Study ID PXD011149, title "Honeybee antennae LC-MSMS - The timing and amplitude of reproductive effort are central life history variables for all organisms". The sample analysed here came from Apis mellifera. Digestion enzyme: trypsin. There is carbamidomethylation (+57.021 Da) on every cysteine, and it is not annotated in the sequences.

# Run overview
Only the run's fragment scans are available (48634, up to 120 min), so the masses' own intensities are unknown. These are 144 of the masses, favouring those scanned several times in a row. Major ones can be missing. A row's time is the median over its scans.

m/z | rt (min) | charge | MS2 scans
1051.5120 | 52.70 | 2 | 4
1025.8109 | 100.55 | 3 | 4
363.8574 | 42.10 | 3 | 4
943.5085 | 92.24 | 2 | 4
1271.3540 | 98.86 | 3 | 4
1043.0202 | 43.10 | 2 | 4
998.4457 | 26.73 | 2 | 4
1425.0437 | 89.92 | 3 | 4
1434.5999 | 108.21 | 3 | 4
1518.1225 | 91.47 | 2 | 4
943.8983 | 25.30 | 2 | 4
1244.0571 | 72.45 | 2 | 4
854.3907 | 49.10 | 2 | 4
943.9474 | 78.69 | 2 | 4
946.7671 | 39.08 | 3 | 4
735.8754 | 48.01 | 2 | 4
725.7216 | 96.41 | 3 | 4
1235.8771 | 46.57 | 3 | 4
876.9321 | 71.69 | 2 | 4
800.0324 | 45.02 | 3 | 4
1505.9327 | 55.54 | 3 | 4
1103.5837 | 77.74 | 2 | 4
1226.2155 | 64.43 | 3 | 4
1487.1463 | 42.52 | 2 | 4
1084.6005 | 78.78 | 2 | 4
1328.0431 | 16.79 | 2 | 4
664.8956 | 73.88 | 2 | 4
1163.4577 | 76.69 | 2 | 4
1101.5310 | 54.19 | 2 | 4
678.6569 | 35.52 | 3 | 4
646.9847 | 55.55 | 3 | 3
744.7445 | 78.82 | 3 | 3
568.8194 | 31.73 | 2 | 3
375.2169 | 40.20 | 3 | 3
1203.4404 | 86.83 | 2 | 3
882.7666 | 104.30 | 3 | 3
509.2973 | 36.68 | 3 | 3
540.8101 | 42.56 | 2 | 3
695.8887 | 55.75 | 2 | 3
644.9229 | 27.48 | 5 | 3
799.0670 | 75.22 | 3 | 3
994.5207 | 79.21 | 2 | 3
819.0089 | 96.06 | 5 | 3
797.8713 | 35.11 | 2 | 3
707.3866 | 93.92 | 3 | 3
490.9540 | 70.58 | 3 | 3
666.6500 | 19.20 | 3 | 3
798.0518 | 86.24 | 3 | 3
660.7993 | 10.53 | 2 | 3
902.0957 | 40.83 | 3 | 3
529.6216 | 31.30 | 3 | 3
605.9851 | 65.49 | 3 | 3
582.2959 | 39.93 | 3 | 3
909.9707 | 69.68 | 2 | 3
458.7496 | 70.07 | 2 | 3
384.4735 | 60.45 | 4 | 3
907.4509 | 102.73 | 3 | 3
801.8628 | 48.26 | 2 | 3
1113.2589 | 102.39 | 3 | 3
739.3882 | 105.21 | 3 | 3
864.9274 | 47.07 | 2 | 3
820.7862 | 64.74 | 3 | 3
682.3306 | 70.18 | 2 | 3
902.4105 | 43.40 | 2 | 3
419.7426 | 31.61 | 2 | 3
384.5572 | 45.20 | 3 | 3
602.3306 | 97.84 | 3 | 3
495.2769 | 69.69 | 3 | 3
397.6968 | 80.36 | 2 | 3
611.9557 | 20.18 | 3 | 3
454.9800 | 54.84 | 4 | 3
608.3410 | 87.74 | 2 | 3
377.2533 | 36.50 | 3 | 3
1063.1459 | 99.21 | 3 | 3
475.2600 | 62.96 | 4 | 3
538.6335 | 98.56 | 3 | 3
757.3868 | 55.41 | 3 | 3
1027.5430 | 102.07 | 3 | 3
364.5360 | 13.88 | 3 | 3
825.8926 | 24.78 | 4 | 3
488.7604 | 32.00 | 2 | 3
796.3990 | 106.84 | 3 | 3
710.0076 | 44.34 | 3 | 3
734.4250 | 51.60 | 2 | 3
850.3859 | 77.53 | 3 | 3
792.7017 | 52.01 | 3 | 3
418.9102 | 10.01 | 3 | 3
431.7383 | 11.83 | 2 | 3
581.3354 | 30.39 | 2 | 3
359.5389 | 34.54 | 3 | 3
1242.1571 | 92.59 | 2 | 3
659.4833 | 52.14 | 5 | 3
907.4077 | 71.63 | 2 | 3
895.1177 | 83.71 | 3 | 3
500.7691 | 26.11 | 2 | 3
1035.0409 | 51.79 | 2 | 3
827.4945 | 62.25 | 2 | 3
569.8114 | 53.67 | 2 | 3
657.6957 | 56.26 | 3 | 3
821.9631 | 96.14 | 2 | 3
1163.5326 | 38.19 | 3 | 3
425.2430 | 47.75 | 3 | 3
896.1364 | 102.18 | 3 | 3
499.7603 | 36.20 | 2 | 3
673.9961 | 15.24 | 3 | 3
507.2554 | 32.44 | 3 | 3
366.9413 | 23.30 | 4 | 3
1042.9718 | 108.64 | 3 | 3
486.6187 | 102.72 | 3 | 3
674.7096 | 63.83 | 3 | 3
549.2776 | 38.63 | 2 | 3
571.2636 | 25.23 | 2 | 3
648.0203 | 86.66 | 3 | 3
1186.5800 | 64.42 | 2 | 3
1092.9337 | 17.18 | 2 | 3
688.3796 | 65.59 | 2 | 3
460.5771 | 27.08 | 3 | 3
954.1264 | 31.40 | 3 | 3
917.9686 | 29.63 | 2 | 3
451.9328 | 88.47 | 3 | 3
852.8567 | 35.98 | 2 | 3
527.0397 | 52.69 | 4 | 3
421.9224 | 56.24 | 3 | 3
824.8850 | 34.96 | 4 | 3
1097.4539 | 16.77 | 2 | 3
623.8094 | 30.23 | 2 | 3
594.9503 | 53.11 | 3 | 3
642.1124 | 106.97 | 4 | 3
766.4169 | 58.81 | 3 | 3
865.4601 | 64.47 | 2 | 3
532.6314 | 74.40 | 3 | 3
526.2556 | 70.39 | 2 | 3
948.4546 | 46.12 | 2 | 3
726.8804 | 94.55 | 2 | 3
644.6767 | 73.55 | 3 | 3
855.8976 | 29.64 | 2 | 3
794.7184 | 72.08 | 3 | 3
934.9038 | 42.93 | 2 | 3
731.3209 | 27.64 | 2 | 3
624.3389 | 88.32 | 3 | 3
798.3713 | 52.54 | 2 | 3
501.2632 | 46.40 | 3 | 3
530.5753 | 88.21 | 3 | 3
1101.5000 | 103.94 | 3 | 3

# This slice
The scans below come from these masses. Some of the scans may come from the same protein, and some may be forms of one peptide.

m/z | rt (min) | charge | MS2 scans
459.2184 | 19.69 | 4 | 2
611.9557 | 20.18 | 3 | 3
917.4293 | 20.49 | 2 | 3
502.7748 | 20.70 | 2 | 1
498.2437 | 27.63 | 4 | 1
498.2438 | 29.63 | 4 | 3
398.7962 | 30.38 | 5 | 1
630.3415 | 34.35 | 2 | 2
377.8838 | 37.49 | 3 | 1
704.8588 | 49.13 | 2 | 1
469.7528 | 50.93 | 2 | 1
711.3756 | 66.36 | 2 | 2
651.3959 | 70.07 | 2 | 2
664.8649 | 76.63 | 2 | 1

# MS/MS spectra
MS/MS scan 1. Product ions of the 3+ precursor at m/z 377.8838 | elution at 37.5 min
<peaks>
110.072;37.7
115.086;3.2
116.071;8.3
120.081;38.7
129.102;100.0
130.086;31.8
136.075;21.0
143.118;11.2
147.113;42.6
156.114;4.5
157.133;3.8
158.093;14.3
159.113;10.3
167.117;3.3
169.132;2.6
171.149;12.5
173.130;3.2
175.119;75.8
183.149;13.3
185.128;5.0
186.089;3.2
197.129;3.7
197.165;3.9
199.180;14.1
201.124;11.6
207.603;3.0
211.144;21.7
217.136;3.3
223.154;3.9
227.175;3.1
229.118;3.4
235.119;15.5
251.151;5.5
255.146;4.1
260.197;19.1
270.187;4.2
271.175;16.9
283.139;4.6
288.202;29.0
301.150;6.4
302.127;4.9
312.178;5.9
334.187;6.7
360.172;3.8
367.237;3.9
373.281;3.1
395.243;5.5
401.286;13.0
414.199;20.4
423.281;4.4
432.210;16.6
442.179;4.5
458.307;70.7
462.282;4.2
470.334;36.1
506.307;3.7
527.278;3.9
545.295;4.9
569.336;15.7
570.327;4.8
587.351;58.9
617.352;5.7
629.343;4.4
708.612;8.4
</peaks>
First choice: KSDTIEGLIR (prob. 99%)
Fragment matches:
158.093: y(1)-NH3
175.119: y(1)
207.603: b(4)-H2O++
271.175: y(2)-NH3
288.202: y(2)
401.286: y(3)
414.199: b(4)-H2O
432.210: b(4)
458.307: y(4)
527.278: b(5)-H2O
545.295: b(5)
569.336: y(5)-H2O
570.327: y(5)-NH3
587.351: y(5)

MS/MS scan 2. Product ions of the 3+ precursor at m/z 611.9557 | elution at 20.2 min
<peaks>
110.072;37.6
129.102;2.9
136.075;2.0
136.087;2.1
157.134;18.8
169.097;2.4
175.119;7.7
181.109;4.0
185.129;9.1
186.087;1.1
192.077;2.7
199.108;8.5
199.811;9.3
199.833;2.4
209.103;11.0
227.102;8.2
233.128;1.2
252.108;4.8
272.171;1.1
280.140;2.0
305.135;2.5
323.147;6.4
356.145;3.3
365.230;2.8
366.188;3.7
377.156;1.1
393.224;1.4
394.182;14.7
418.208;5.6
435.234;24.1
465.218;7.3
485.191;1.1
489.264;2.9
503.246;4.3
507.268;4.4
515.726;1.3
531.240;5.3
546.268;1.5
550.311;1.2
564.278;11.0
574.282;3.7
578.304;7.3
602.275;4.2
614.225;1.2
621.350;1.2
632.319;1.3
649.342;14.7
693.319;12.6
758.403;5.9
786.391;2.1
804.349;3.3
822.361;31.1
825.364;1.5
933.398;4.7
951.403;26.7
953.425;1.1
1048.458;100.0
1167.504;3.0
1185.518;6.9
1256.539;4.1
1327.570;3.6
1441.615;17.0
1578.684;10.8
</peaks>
First choice: ALAHNAAHPEEEEPYR (prob. 99%)
Fragment matches:
110.072: imm H
136.075: imm Y
157.134: a(2)
175.119: y(1)
181.109: int(AH-CO)
185.129: b(2)
186.087: int(NA)
199.108: int(PE-CO)
209.103: int(AH)
227.102: int(PE)
252.108: int(HN)
280.140: int(AAH)
323.147: int(AHN)
356.145: int(PEE)
365.230: a(4)
393.224: b(4)
394.182: int(AHNA)
418.208: y(3)-NH3
435.234: y(3)
489.264: b(5)-H2O
507.268: b(5)
515.726: y(8)-H2O++
546.268: y(4)-H2O
550.311: a(6)
564.278: y(4)
578.304: b(6)
614.225: int(PEEEE)
632.319: b(7)-NH3
649.342: b(7)
693.319: y(5)
758.403: a(8)
786.391: b(8)
804.349: y(6)-H2O
822.361: y(6)
825.364: y(14)++
933.398: y(7)-H2O
951.403: y(7)
1048.458: y(8)
1167.504: y(9)-H2O
1185.518: y(9)
1256.539: y(10)
1327.570: y(11)
1441.615: y(12)
1578.684: y(13)

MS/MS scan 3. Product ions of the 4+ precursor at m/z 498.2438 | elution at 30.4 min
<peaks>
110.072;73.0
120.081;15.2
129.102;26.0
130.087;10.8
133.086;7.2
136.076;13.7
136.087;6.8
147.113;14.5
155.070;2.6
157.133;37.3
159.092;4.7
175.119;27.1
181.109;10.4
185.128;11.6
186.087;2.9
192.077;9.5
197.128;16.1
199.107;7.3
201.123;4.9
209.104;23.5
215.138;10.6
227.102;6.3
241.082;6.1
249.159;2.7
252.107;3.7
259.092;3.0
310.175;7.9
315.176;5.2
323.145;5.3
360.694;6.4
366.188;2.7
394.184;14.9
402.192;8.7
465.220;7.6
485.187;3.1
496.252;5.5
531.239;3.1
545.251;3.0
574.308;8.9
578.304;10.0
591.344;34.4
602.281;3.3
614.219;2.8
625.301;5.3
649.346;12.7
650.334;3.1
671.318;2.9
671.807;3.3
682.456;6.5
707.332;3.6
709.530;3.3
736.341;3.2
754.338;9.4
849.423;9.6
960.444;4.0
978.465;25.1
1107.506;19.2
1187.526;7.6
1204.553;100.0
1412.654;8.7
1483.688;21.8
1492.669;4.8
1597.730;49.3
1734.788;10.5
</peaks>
Compared with scan 2, this peptide measures about 156.10 Da heavier. Recurring here: that scan's b(2), b(6), b(7) and y(1). Moved by the same mass: scan 2's y(3) to 591.344 (y(4) here), y(5) to 849.423 (y(6) here), y(6) to 978.465 (y(7) here), y(7) to 1107.506 (y(8) here), y(8) to 1204.553 (y(9) here).
First choice: ALAHNAAHPEEEEPYRR (prob. 99%)
Fragment matches:
110.072: imm H
136.076: imm Y
157.133: a(2)
175.119: y(1)
181.109: int(AH-CO)
185.128: b(2)
186.087: int(NA)
199.107: int(PE-CO)
209.104: int(AH)
227.102: int(PE)
241.082: int(EE-H2O)
259.092: int(EE)
323.145: int(AHN)
360.694: y(5)++
394.184: int(AHNA)
402.192: y(9)+++
485.187: int(PEEE)
545.251: y(8)-H2O++
574.308: y(4)-NH3
578.304: b(6)
591.344: y(4)
649.346: b(7)
671.318: y(10)++
849.423: y(6)
960.444: y(7)-H2O
978.465: y(7)
1107.506: y(8)
1187.526: y(9)-NH3
1204.553: y(9)
1412.654: y(11)
1483.688: y(12)
1597.730: y(13)
1734.788: y(14)

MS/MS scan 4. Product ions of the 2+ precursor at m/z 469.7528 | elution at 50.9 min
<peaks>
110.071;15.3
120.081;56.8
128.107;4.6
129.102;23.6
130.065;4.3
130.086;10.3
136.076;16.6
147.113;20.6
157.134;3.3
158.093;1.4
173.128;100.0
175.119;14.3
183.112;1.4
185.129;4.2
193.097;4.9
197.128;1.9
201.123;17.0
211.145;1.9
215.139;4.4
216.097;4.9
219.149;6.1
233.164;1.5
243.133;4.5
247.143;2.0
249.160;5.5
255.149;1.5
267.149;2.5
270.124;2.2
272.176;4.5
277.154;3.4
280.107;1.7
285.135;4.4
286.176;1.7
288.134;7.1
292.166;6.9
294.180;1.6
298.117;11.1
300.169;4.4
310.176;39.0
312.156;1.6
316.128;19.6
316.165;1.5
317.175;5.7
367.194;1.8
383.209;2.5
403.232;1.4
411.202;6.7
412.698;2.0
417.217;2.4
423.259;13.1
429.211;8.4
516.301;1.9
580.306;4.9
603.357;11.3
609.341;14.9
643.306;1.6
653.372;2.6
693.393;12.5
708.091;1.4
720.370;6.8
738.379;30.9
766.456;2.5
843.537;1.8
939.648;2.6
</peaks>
First choice: SLEWLYK (prob. 99%)
Fragment matches:
129.102: y(1)-H2O
130.086: y(1)-NH3
136.076: imm Y
147.113: y(1)
173.128: a(2)
183.112: b(2)-H2O
201.123: b(2)
215.139: int(LE-CO)
243.133: int(LE)
249.160: int(LY-CO)
272.176: int(WL-CO)
277.154: int(LY)
288.134: int(EW-CO)
292.166: y(2)-H2O
298.117: int(EW-H2O)
300.169: int(WL)
310.176: y(2)
312.156: b(3)-H2O
316.128: int(EW)
411.202: int(LEW-H2O)
423.259: y(3)
429.211: int(LEW)
609.341: y(4)
720.370: y(5)-H2O
738.379: y(5)

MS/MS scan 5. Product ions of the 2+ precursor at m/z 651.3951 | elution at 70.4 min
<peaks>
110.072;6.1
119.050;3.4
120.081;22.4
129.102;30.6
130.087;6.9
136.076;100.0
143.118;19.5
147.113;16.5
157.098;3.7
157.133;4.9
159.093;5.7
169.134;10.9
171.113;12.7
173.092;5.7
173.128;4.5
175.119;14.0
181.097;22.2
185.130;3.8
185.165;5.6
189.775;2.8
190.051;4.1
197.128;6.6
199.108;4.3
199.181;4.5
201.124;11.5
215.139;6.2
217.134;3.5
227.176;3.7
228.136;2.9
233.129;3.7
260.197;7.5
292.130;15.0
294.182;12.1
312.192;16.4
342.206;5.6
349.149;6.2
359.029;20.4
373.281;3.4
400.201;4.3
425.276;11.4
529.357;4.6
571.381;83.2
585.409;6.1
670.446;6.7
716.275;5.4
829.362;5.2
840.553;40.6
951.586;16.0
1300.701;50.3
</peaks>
First choice: GIYQGLVPTILK (prob. 99%)
Fragment matches:
129.102: y(1)-H2O
130.087: y(1)-NH3
136.076: imm Y
143.118: a(2)
147.113: y(1)
169.134: int(VP-CO)
171.113: b(2)
181.097: int(PT-H2O)
197.128: int(VP)
199.108: int(PT)
199.181: int(IL-CO)
215.139: int(TI)
227.176: int(IL)
260.197: y(2)
292.130: int(YQ)
294.182: int(PTI-H2O)
312.192: int(PTI)
349.149: int(YQG)
373.281: y(3)
425.276: int(PTIL)
571.381: y(5)
670.446: y(6)
840.553: y(8)
951.586: y(9)-NH3

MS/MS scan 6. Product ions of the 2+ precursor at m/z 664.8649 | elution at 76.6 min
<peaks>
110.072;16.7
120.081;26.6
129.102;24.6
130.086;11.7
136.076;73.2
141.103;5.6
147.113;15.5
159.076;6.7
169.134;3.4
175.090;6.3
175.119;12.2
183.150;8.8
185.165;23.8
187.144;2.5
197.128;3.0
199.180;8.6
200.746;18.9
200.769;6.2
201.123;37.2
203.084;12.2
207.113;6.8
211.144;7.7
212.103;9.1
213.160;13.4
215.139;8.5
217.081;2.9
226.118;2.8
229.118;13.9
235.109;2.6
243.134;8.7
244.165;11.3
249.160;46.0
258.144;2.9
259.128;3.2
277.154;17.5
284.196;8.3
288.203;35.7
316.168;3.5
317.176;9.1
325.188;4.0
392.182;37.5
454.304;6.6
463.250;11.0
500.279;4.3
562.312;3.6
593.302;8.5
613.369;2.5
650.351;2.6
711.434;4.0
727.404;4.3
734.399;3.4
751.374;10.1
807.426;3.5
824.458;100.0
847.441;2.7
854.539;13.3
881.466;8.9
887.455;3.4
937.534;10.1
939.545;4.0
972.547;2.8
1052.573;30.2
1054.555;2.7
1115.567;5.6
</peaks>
First choice: YLDLPNLPDIR (prob. 99%)
Fragment matches:
136.076: imm Y
175.119: y(1)
183.150: int(LP-CO)
201.123: int(LD-CO)
211.144: int(LP)
212.103: int(PN)
229.118: int(LD)
249.160: a(2)
277.154: b(2)
288.203: y(2)
325.188: int(LPN)
392.182: b(3)
500.279: y(4)
613.369: y(5)
650.351: int(PNLPDI)
727.404: y(6)
807.426: y(7)-NH3
824.458: y(7)
937.534: y(8)
1052.573: y(9)
Apparently also in the isolation window: VIAYFATVGASTK (2+, m/z 664.37): y(1) 147.113, b(2) 213.160, b(3) 284.196, y(5) 463.250, y(8) 734.399, y(9) 881.466, y(11) 1115.567

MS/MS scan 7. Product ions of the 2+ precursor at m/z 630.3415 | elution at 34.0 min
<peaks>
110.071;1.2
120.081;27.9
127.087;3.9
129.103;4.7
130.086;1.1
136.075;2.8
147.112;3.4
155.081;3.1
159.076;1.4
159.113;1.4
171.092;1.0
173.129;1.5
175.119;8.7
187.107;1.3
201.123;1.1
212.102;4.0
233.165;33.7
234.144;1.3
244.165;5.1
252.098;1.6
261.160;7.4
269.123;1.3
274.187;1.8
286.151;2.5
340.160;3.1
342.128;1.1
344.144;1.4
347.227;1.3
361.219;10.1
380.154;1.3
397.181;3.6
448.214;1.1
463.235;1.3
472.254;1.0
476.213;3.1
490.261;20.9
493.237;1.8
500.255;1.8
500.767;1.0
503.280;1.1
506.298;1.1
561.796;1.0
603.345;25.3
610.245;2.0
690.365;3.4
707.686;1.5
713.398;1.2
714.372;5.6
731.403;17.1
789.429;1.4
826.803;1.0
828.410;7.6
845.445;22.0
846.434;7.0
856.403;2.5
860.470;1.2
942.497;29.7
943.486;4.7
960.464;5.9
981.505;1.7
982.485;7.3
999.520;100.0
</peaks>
First choice: FIGPNQIESVR (prob. 99%)
Fragment matches:
120.081: imm F
127.087: int(GP-CO)
155.081: int(GP)
159.113: int(SV-CO)
175.119: y(1)
187.107: int(SV)
212.102: int(PN)
233.165: a(2)
261.160: b(2)
269.123: int(GPN)
274.187: y(2)
340.160: int(PNQ)
361.219: y(3)
397.181: int(GPNQ)
463.235: y(8)-NH3++
472.254: y(4)-H2O
490.261: y(4)
603.345: y(5)
713.398: y(6)-H2O
714.372: y(6)-NH3
731.403: y(6)
845.445: y(7)
942.497: y(8)
981.505: y(9)-H2O
982.485: y(9)-NH3
999.520: y(9)

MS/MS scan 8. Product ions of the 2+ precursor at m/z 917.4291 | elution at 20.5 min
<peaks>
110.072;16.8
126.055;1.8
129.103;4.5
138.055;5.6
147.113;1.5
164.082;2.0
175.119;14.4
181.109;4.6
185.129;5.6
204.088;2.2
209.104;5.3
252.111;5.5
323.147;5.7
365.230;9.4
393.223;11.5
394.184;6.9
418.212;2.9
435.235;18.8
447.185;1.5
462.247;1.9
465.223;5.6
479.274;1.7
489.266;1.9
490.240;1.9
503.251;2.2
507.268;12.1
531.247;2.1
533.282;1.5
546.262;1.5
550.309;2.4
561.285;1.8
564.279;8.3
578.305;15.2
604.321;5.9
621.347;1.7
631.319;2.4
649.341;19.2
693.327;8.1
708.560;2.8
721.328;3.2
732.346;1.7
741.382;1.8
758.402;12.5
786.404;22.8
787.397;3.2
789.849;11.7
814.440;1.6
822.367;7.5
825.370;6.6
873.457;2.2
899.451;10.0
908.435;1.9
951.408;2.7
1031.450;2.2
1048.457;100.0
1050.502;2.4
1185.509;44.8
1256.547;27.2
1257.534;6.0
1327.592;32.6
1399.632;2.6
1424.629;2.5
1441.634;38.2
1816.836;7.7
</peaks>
Same neutral mass as scan 2, in a different charge state and at about the same time. The peaks in common include scan 2's y(6), y(7), y(8), y(9), y(10), y(11), y(12) and y(14)++.
First choice: ALAHNAAHPEEEEPYR (prob. 99%)
Fragment matches:
110.072: imm H
175.119: y(1)
181.109: int(AH-CO)
185.129: b(2)
209.104: int(AH)
252.111: int(HN)
323.147: int(AHN)
365.230: a(4)
393.223: b(4)
394.184: int(AHNA)
418.212: y(3)-NH3
435.235: y(3)
479.274: a(5)
490.240: b(5)-NH3
507.268: b(5)
546.262: y(4)-H2O
550.309: a(6)
561.285: b(6)-NH3
564.279: y(4)
578.305: b(6)
621.347: a(7)
649.341: b(7)
693.327: y(5)
721.328: y(12)++
758.402: a(8)
786.404: b(8)
789.849: y(13)++
822.367: y(6)
825.370: y(14)++
908.435: precursor-H2O++
951.408: y(7)
1048.457: y(8)
1185.509: y(9)
1256.547: y(10)
1327.592: y(11)
1399.632: b(13)
1441.634: y(12)

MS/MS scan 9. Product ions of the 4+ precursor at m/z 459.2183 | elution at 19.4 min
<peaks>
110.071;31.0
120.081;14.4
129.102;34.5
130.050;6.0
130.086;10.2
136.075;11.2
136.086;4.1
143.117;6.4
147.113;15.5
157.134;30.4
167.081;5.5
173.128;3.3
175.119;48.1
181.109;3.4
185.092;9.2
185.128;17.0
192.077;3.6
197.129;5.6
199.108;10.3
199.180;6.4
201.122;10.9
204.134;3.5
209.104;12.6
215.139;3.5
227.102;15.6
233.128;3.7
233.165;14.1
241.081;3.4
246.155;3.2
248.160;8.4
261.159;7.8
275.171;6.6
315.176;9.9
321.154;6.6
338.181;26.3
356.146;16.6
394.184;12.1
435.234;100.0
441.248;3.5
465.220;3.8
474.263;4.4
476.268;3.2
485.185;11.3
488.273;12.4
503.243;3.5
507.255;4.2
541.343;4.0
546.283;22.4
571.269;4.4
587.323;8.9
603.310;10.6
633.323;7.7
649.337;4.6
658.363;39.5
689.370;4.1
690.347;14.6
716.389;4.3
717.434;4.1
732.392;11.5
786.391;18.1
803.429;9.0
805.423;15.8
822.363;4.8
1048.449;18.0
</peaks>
The same neutral mass as scan 8, at another charge. Shared peaks include that scan's b(2), b(7), b(8), y(1), y(3), y(6) and y(8).
First choice: ALAHNAAHPEEEEPYR (prob. 99%)
Fragment matches:
110.071: imm H
136.075: imm Y
157.134: a(2)
175.119: y(1)
181.109: int(AH-CO)
185.128: b(2)
199.108: int(PE-CO)
209.104: int(AH)
227.102: int(PE)
321.154: y(2)-NH3
338.181: y(2)
356.146: int(PEE)
394.184: int(AHNA)
435.234: y(3)
485.185: int(PEEE)
571.269: b(11)++
649.337: b(7)
786.391: b(8)
822.363: y(6)
1048.449: y(8)

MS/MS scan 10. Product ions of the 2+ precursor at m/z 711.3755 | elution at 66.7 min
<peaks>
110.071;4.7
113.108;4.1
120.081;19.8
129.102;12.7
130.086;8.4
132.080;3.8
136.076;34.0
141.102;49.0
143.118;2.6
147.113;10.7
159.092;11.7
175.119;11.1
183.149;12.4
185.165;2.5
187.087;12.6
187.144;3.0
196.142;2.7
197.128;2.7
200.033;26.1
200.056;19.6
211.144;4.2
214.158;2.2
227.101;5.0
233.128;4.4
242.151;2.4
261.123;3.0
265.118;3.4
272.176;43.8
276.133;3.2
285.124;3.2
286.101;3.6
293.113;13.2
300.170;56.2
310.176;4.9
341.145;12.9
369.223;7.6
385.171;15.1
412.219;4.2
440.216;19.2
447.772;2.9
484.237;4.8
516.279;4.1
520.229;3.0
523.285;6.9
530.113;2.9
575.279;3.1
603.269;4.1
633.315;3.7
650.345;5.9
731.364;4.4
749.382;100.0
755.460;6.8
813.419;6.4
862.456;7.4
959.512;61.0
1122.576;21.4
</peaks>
First choice: IWYPLPENVYK (prob. 99%)
Fragment matches:
129.102: y(1)-H2O
130.086: y(1)-NH3
136.076: imm Y
147.113: y(1)
159.092: imm W
183.149: int(PL-CO)
211.144: int(PL)
227.101: int(PE)
233.128: int(YP-CO)
261.123: int(YP)
272.176: a(2)
300.170: b(2)
310.176: y(2)
341.145: int(PEN)
440.216: int(PENV)
523.285: y(4)
650.345: int(PLPENV)
731.364: y(6)-H2O
749.382: y(6)
862.456: y(7)
959.512: y(8)
1122.576: y(9)

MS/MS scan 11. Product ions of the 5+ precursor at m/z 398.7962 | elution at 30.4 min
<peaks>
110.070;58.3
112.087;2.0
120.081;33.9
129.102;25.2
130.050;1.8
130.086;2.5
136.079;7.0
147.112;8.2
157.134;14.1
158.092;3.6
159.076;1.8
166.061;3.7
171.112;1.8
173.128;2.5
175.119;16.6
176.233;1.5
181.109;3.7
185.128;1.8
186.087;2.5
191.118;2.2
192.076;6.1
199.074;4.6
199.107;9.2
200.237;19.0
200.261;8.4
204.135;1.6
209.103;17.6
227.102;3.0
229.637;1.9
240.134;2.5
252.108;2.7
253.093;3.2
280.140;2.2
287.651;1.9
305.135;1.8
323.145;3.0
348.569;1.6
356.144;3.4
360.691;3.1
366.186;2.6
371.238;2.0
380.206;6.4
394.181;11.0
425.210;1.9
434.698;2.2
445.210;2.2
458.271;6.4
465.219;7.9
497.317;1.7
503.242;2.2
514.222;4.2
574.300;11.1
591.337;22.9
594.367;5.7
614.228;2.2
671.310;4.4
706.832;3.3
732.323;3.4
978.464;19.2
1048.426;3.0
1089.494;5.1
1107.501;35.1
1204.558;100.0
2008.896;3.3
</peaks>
The same neutral mass as scan 3, at another charge and at about the same time. Shared peaks include scan 3's b(2), y(1), y(4), y(5)++, y(7), y(8), y(9) and y(10)++.
First choice: ALAHNAAHPEEEEPYRR (prob. 99%)
Fragment matches:
110.070: imm H
112.087: imm R-NH3
157.134: a(2)
158.092: y(1)-NH3
175.119: y(1)
181.109: int(AH-CO)
185.128: b(2)
186.087: int(NA)
199.107: int(PE-CO)
209.103: int(AH)
227.102: int(PE)
252.108: int(HN)
280.140: int(AAH)
323.145: int(AHN)
356.144: int(PEE)
360.691: y(5)++
394.181: int(AHNA)
425.210: y(6)++
574.300: y(4)-NH3
591.337: y(4)
614.228: int(PEEEE)
671.310: y(10)++
706.832: y(11)++
978.464: y(7)
1089.494: y(8)-H2O
1107.501: y(8)
1204.558: y(9)

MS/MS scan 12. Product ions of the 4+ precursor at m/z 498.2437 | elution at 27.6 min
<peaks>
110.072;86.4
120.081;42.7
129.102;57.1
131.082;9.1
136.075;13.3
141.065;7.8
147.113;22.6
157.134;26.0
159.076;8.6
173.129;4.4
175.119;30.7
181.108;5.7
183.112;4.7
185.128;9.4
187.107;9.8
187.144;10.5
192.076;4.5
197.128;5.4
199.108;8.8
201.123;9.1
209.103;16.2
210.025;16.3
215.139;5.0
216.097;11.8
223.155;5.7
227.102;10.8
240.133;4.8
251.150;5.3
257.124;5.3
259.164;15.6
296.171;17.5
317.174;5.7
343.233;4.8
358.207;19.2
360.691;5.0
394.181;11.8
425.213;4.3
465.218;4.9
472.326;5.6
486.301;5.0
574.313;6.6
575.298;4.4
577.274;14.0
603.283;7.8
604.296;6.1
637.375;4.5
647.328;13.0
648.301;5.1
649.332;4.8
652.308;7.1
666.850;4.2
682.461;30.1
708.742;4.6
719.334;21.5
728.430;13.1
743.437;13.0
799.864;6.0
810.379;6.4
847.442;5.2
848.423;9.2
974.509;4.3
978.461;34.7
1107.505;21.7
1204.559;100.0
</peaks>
Same precursor as scan 3, but 3 min earlier. Recurring here: scan 3's b(2), b(7), y(1), y(5)++, y(7), y(8) and y(9).
First choice: ALAHNAAHPEEEEPYRR (prob. 99%)
Fragment matches:
110.072: imm H
136.075: imm Y
157.134: a(2)
175.119: y(1)
185.128: b(2)
257.124: int(NAA)
296.171: y(4)++
360.691: y(5)++
394.181: int(AHNA)
425.213: y(6)++
574.313: y(4)-NH3
649.332: b(7)
978.461: y(7)
1107.505: y(8)
1204.559: y(9)

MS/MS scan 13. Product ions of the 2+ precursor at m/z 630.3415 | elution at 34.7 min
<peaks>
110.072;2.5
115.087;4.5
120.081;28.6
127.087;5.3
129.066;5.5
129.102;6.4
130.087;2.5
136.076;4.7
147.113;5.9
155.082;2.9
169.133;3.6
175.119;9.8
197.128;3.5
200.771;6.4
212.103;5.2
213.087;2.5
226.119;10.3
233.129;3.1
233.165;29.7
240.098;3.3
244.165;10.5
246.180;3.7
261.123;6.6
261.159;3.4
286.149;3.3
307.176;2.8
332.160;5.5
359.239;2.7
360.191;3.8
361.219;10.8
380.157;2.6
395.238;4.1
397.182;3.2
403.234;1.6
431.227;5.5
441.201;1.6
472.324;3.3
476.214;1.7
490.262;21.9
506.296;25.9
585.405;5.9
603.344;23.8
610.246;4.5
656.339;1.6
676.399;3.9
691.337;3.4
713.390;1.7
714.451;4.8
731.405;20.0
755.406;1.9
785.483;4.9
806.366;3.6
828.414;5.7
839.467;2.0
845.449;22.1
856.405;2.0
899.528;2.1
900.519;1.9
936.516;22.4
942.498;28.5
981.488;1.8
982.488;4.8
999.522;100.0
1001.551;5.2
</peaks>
Same precursor as scan 7. The peaks in common include that scan's y(1), y(3), y(4), y(5), y(6), y(7), y(8) and y(9).
First choice: FIGPNQIESVR (prob. 99%)
Fragment matches:
120.081: imm F
127.087: int(GP-CO)
155.082: int(GP)
175.119: y(1)
212.103: int(PN)
233.165: a(2)
261.159: b(2)
361.219: y(3)
397.182: int(GPNQ)
490.262: y(4)
603.344: y(5)
713.390: y(6)-H2O
731.405: y(6)
828.414: y(7)-NH3
845.449: y(7)
942.498: y(8)
982.488: y(9)-NH3
999.522: y(9)
Apparently also in the isolation window: EQTNAELLALR (2+, m/z 629.34): y(3) 359.239, y(4) 472.324, y(5) 585.405, y(6) 714.451, y(7) 785.483, y(8) 899.528

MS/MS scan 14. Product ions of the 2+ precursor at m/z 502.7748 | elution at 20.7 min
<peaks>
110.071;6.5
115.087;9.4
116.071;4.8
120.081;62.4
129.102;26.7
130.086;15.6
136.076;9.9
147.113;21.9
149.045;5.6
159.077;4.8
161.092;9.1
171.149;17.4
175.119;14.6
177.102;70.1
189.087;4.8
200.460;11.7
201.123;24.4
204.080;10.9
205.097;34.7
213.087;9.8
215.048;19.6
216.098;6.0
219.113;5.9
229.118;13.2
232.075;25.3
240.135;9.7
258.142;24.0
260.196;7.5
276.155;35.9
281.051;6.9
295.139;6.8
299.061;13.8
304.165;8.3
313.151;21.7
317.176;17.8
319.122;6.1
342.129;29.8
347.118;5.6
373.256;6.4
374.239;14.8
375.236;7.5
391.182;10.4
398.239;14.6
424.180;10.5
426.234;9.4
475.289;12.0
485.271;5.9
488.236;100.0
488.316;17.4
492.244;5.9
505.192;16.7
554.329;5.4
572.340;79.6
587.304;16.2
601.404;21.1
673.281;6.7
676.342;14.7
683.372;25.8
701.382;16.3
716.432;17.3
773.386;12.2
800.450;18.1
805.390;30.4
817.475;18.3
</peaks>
First choice: GFVEPTNIK (prob. 99%)
Fragment matches:
120.081: imm F
129.102: y(1)-H2O
130.086: y(1)-NH3
147.113: y(1)
177.102: a(2)
205.097: b(2)
260.196: y(2)
295.139: int(PTN-H2O)
304.165: b(3)
313.151: int(PTN)
374.239: y(3)
426.234: int(PTNI)
475.289: y(4)
554.329: y(5)-H2O
572.340: y(5)
683.372: y(6)-H2O
701.382: y(6)
800.450: y(7)
Apparently also in the isolation window: ACWVPDEK (2+, m/z 502.73): b(2) 232.075, y(2) 276.155, y(3) 391.182, y(4) 488.236, y(5) 587.304, y(6) 773.386

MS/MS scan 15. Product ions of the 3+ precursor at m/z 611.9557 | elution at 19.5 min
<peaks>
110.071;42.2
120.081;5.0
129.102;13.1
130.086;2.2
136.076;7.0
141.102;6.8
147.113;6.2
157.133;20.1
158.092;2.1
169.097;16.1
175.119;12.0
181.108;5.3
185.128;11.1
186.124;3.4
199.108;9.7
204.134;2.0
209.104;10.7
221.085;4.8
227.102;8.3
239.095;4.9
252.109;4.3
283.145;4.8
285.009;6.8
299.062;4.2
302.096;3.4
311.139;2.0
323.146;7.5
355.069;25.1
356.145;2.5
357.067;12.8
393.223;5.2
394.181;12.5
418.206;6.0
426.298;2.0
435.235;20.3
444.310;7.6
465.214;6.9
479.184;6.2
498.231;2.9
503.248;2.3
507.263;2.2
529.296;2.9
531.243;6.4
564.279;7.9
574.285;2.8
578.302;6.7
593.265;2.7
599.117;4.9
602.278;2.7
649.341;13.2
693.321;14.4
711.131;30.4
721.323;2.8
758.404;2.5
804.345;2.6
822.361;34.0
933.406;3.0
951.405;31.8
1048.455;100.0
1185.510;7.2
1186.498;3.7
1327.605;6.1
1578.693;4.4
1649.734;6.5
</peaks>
Same precursor as scan 2. The peaks in common include that scan's y(3), y(4), y(5), y(6), y(7), y(8), y(9) and y(13).
First choice: ALAHNAAHPEEEEPYR (prob. 99%)
Fragment matches:
110.071: imm H
136.076: imm Y
157.133: a(2)
158.092: y(1)-NH3
175.119: y(1)
181.108: int(AH-CO)
185.128: b(2)
199.108: int(PE-CO)
209.104: int(AH)
227.102: int(PE)
252.109: int(HN)
323.146: int(AHN)
356.145: int(PEE)
393.223: b(4)
394.181: int(AHNA)
418.206: y(3)-NH3
435.235: y(3)
498.231: b(10)-NH3++
507.263: b(5)
564.279: y(4)
578.302: b(6)
593.265: y(9)++
649.341: b(7)
693.321: y(5)
721.323: y(12)++
804.345: y(6)-H2O
822.361: y(6)
933.406: y(7)-H2O
951.405: y(7)
1048.455: y(8)
1185.510: y(9)
1327.605: y(11)
1578.693: y(13)
1649.734: y(14)

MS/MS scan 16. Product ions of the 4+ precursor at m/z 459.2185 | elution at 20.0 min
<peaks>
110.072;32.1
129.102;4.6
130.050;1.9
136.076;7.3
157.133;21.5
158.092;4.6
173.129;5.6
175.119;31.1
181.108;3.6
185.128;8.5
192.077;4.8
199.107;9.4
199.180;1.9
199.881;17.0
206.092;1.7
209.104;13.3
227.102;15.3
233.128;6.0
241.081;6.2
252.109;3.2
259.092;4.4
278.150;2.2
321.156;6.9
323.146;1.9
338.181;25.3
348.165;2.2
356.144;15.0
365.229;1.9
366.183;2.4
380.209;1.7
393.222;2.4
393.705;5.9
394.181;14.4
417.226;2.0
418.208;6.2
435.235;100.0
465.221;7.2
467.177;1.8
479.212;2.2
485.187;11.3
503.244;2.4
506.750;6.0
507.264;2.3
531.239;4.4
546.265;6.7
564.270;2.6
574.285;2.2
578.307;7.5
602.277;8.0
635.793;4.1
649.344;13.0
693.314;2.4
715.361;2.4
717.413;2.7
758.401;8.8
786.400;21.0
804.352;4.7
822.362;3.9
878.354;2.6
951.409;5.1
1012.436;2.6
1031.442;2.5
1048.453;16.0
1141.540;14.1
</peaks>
Same neutral mass as scan 2, at another charge and at about the same time. Shared peaks include that scan's b(8), y(1), y(3), y(4), y(5), y(6), y(7) and y(8).
First choice: ALAHNAAHPEEEEPYR (prob. 99%)
Fragment matches:
110.072: imm H
136.076: imm Y
157.133: a(2)
158.092: y(1)-NH3
175.119: y(1)
181.108: int(AH-CO)
185.128: b(2)
199.107: int(PE-CO)
209.104: int(AH)
227.102: int(PE)
241.081: int(EE-H2O)
252.109: int(HN)
259.092: int(EE)
321.156: y(2)-NH3
323.146: int(AHN)
338.181: y(2)
356.144: int(PEE)
365.229: a(4)
393.222: b(4)
393.705: b(8)++
394.181: int(AHNA)
417.226: y(3)-H2O
418.208: y(3)-NH3
435.235: y(3)
485.187: int(PEEE)
506.750: b(10)++
507.264: b(5)
546.265: y(4)-H2O
564.270: y(4)
578.307: b(6)
635.793: b(12)++
649.344: b(7)
693.314: y(5)
758.401: a(8)
786.400: b(8)
804.352: y(6)-H2O
822.362: y(6)
951.409: y(7)
1031.442: y(8)-NH3
1048.453: y(8)
1141.540: b(11)

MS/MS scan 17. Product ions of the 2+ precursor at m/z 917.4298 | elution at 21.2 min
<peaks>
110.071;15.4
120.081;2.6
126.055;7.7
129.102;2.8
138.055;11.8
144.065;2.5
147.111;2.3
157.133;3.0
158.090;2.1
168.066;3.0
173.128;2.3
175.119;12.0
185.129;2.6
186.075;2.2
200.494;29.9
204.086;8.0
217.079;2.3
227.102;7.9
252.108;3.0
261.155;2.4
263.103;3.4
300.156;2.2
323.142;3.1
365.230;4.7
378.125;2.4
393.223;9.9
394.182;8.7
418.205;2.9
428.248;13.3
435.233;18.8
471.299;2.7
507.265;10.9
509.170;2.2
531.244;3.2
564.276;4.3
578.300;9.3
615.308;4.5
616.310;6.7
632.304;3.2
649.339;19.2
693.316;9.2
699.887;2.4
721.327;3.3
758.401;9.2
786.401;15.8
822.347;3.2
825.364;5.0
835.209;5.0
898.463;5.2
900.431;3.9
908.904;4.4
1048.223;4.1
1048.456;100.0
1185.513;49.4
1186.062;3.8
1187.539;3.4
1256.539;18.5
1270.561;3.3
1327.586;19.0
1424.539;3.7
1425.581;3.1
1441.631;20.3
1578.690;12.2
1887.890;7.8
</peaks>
The same neutral mass as scan 16, in a different charge state. The peaks in common include that scan's b(6), b(7), b(8), y(1), y(3), y(4), y(5) and y(8).
First choice: ALAHNAAHPEEEEPYR (prob. 99%)
Fragment matches:
110.071: imm H
157.133: a(2)
158.090: y(1)-NH3
175.119: y(1)
185.129: b(2)
227.102: int(PE)
252.108: int(HN)
365.230: a(4)
393.223: b(4)
394.182: int(AHNA)
418.205: y(3)-NH3
435.233: y(3)
507.265: b(5)
564.276: y(4)
578.300: b(6)
632.304: b(7)-NH3
649.339: b(7)
693.316: y(5)
721.327: y(12)++
758.401: a(8)
786.401: b(8)
825.364: y(14)++
908.904: precursor-NH3++
1048.456: y(8)
1185.513: y(9)
1256.539: y(10)
1270.561: b(12)
1327.586: y(11)
1441.631: y(12)
1578.690: y(13)

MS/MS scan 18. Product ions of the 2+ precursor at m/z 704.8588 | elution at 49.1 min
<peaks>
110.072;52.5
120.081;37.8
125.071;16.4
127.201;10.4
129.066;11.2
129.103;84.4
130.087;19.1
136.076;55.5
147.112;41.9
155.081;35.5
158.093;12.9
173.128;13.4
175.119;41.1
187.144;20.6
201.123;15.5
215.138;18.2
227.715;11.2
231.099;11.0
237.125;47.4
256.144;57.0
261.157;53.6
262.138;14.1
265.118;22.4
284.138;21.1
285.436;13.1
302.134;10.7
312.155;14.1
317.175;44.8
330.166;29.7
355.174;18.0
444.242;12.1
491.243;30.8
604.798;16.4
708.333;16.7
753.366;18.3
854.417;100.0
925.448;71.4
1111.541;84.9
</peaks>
First choice: LSPWATYVTQDK (prob. 99%)
Fragment matches:
129.103: y(1)-H2O
130.087: y(1)-NH3
136.076: imm Y
147.112: y(1)
173.128: a(2)
201.123: b(2)
262.138: y(2)
355.174: int(PWA)
491.243: y(4)
604.798: y(10)++
753.366: y(6)
854.417: y(7)
925.448: y(8)
1111.541: y(9)

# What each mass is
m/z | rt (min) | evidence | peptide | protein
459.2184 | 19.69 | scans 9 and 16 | ALAHNAAHPEEEEPYR | Endocuticle structural glycoprotein SgAbd-1 (A0A7M7FXX6)
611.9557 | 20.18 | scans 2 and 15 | ALAHNAAHPEEEEPYR | Endocuticle structural glycoprotein SgAbd-1 (A0A7M7FXX6)
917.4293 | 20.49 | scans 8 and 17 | ALAHNAAHPEEEEPYR | Endocuticle structural glycoprotein SgAbd-1 (A0A7M7FXX6)
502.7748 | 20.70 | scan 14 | GFVEPTNIK | Facilitated trehalose transporter Tret1 (A0A7M7LNR9)
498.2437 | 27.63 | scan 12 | ALAHNAAHPEEEEPYRR | Endocuticle structural glycoprotein SgAbd-1 (A0A7M7FXX6)
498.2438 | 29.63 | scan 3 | ALAHNAAHPEEEEPYRR | Endocuticle structural glycoprotein SgAbd-1 (A0A7M7FXX6)
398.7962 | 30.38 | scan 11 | ALAHNAAHPEEEEPYRR | Endocuticle structural glycoprotein SgAbd-1 (A0A7M7FXX6)
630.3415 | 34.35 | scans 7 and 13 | FIGPNQIESVR | Endocuticle structural glycoprotein SgAbd-1 (A0A7M7FXX6)
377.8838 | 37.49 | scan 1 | KSDTIEGLIR | LOW QUALITY PROTEIN: ankyrin repeat and MYND domain-containing protein 2 (A0A7M7L7V0)
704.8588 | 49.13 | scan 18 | LSPWATYVTQDK | 1,4-alpha-glucan branching enzyme (A0A7M7MXY7)
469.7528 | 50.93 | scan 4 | SLEWLYK | Facilitated trehalose transporter Tret1 (A0A7M7LNR9)
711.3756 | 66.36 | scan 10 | IWYPLPENVYK | 1,4-alpha-glucan branching enzyme (A0A7M7MXY7)
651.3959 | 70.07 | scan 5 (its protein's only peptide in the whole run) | GIYQGLVPTILK | Citrate transport protein (A0A7M7R7S9) (rests on one peptide)
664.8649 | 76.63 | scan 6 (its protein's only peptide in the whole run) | YLDLPNLPDIR | UDP-glucuronosyltransferase (A0A7M7INZ9) (rests on one peptide)

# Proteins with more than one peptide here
- Scans 2, 3, 7, 8, 9, 11, 12, 13, 15, 16 and 17: 3 peptides of Endocuticle structural glycoprotein SgAbd-1 (LOC724624, A0A7M7FXX6). These scans cover residues 66-76 and 120-136 of its 137 residues.
- Scans 4 and 14: 2 peptides of Facilitated trehalose transporter Tret1 (408478, A0A7M7LNR9). These scans cover residues 37-45 and 245-251 of its 545 residues.
- Scans 10 and 18: 2 peptides of 1,4-alpha-glucan branching enzyme (LOC727168, A0A7M7MXY7). These scans cover residues 147-158 and 168-178 of its 693 residues.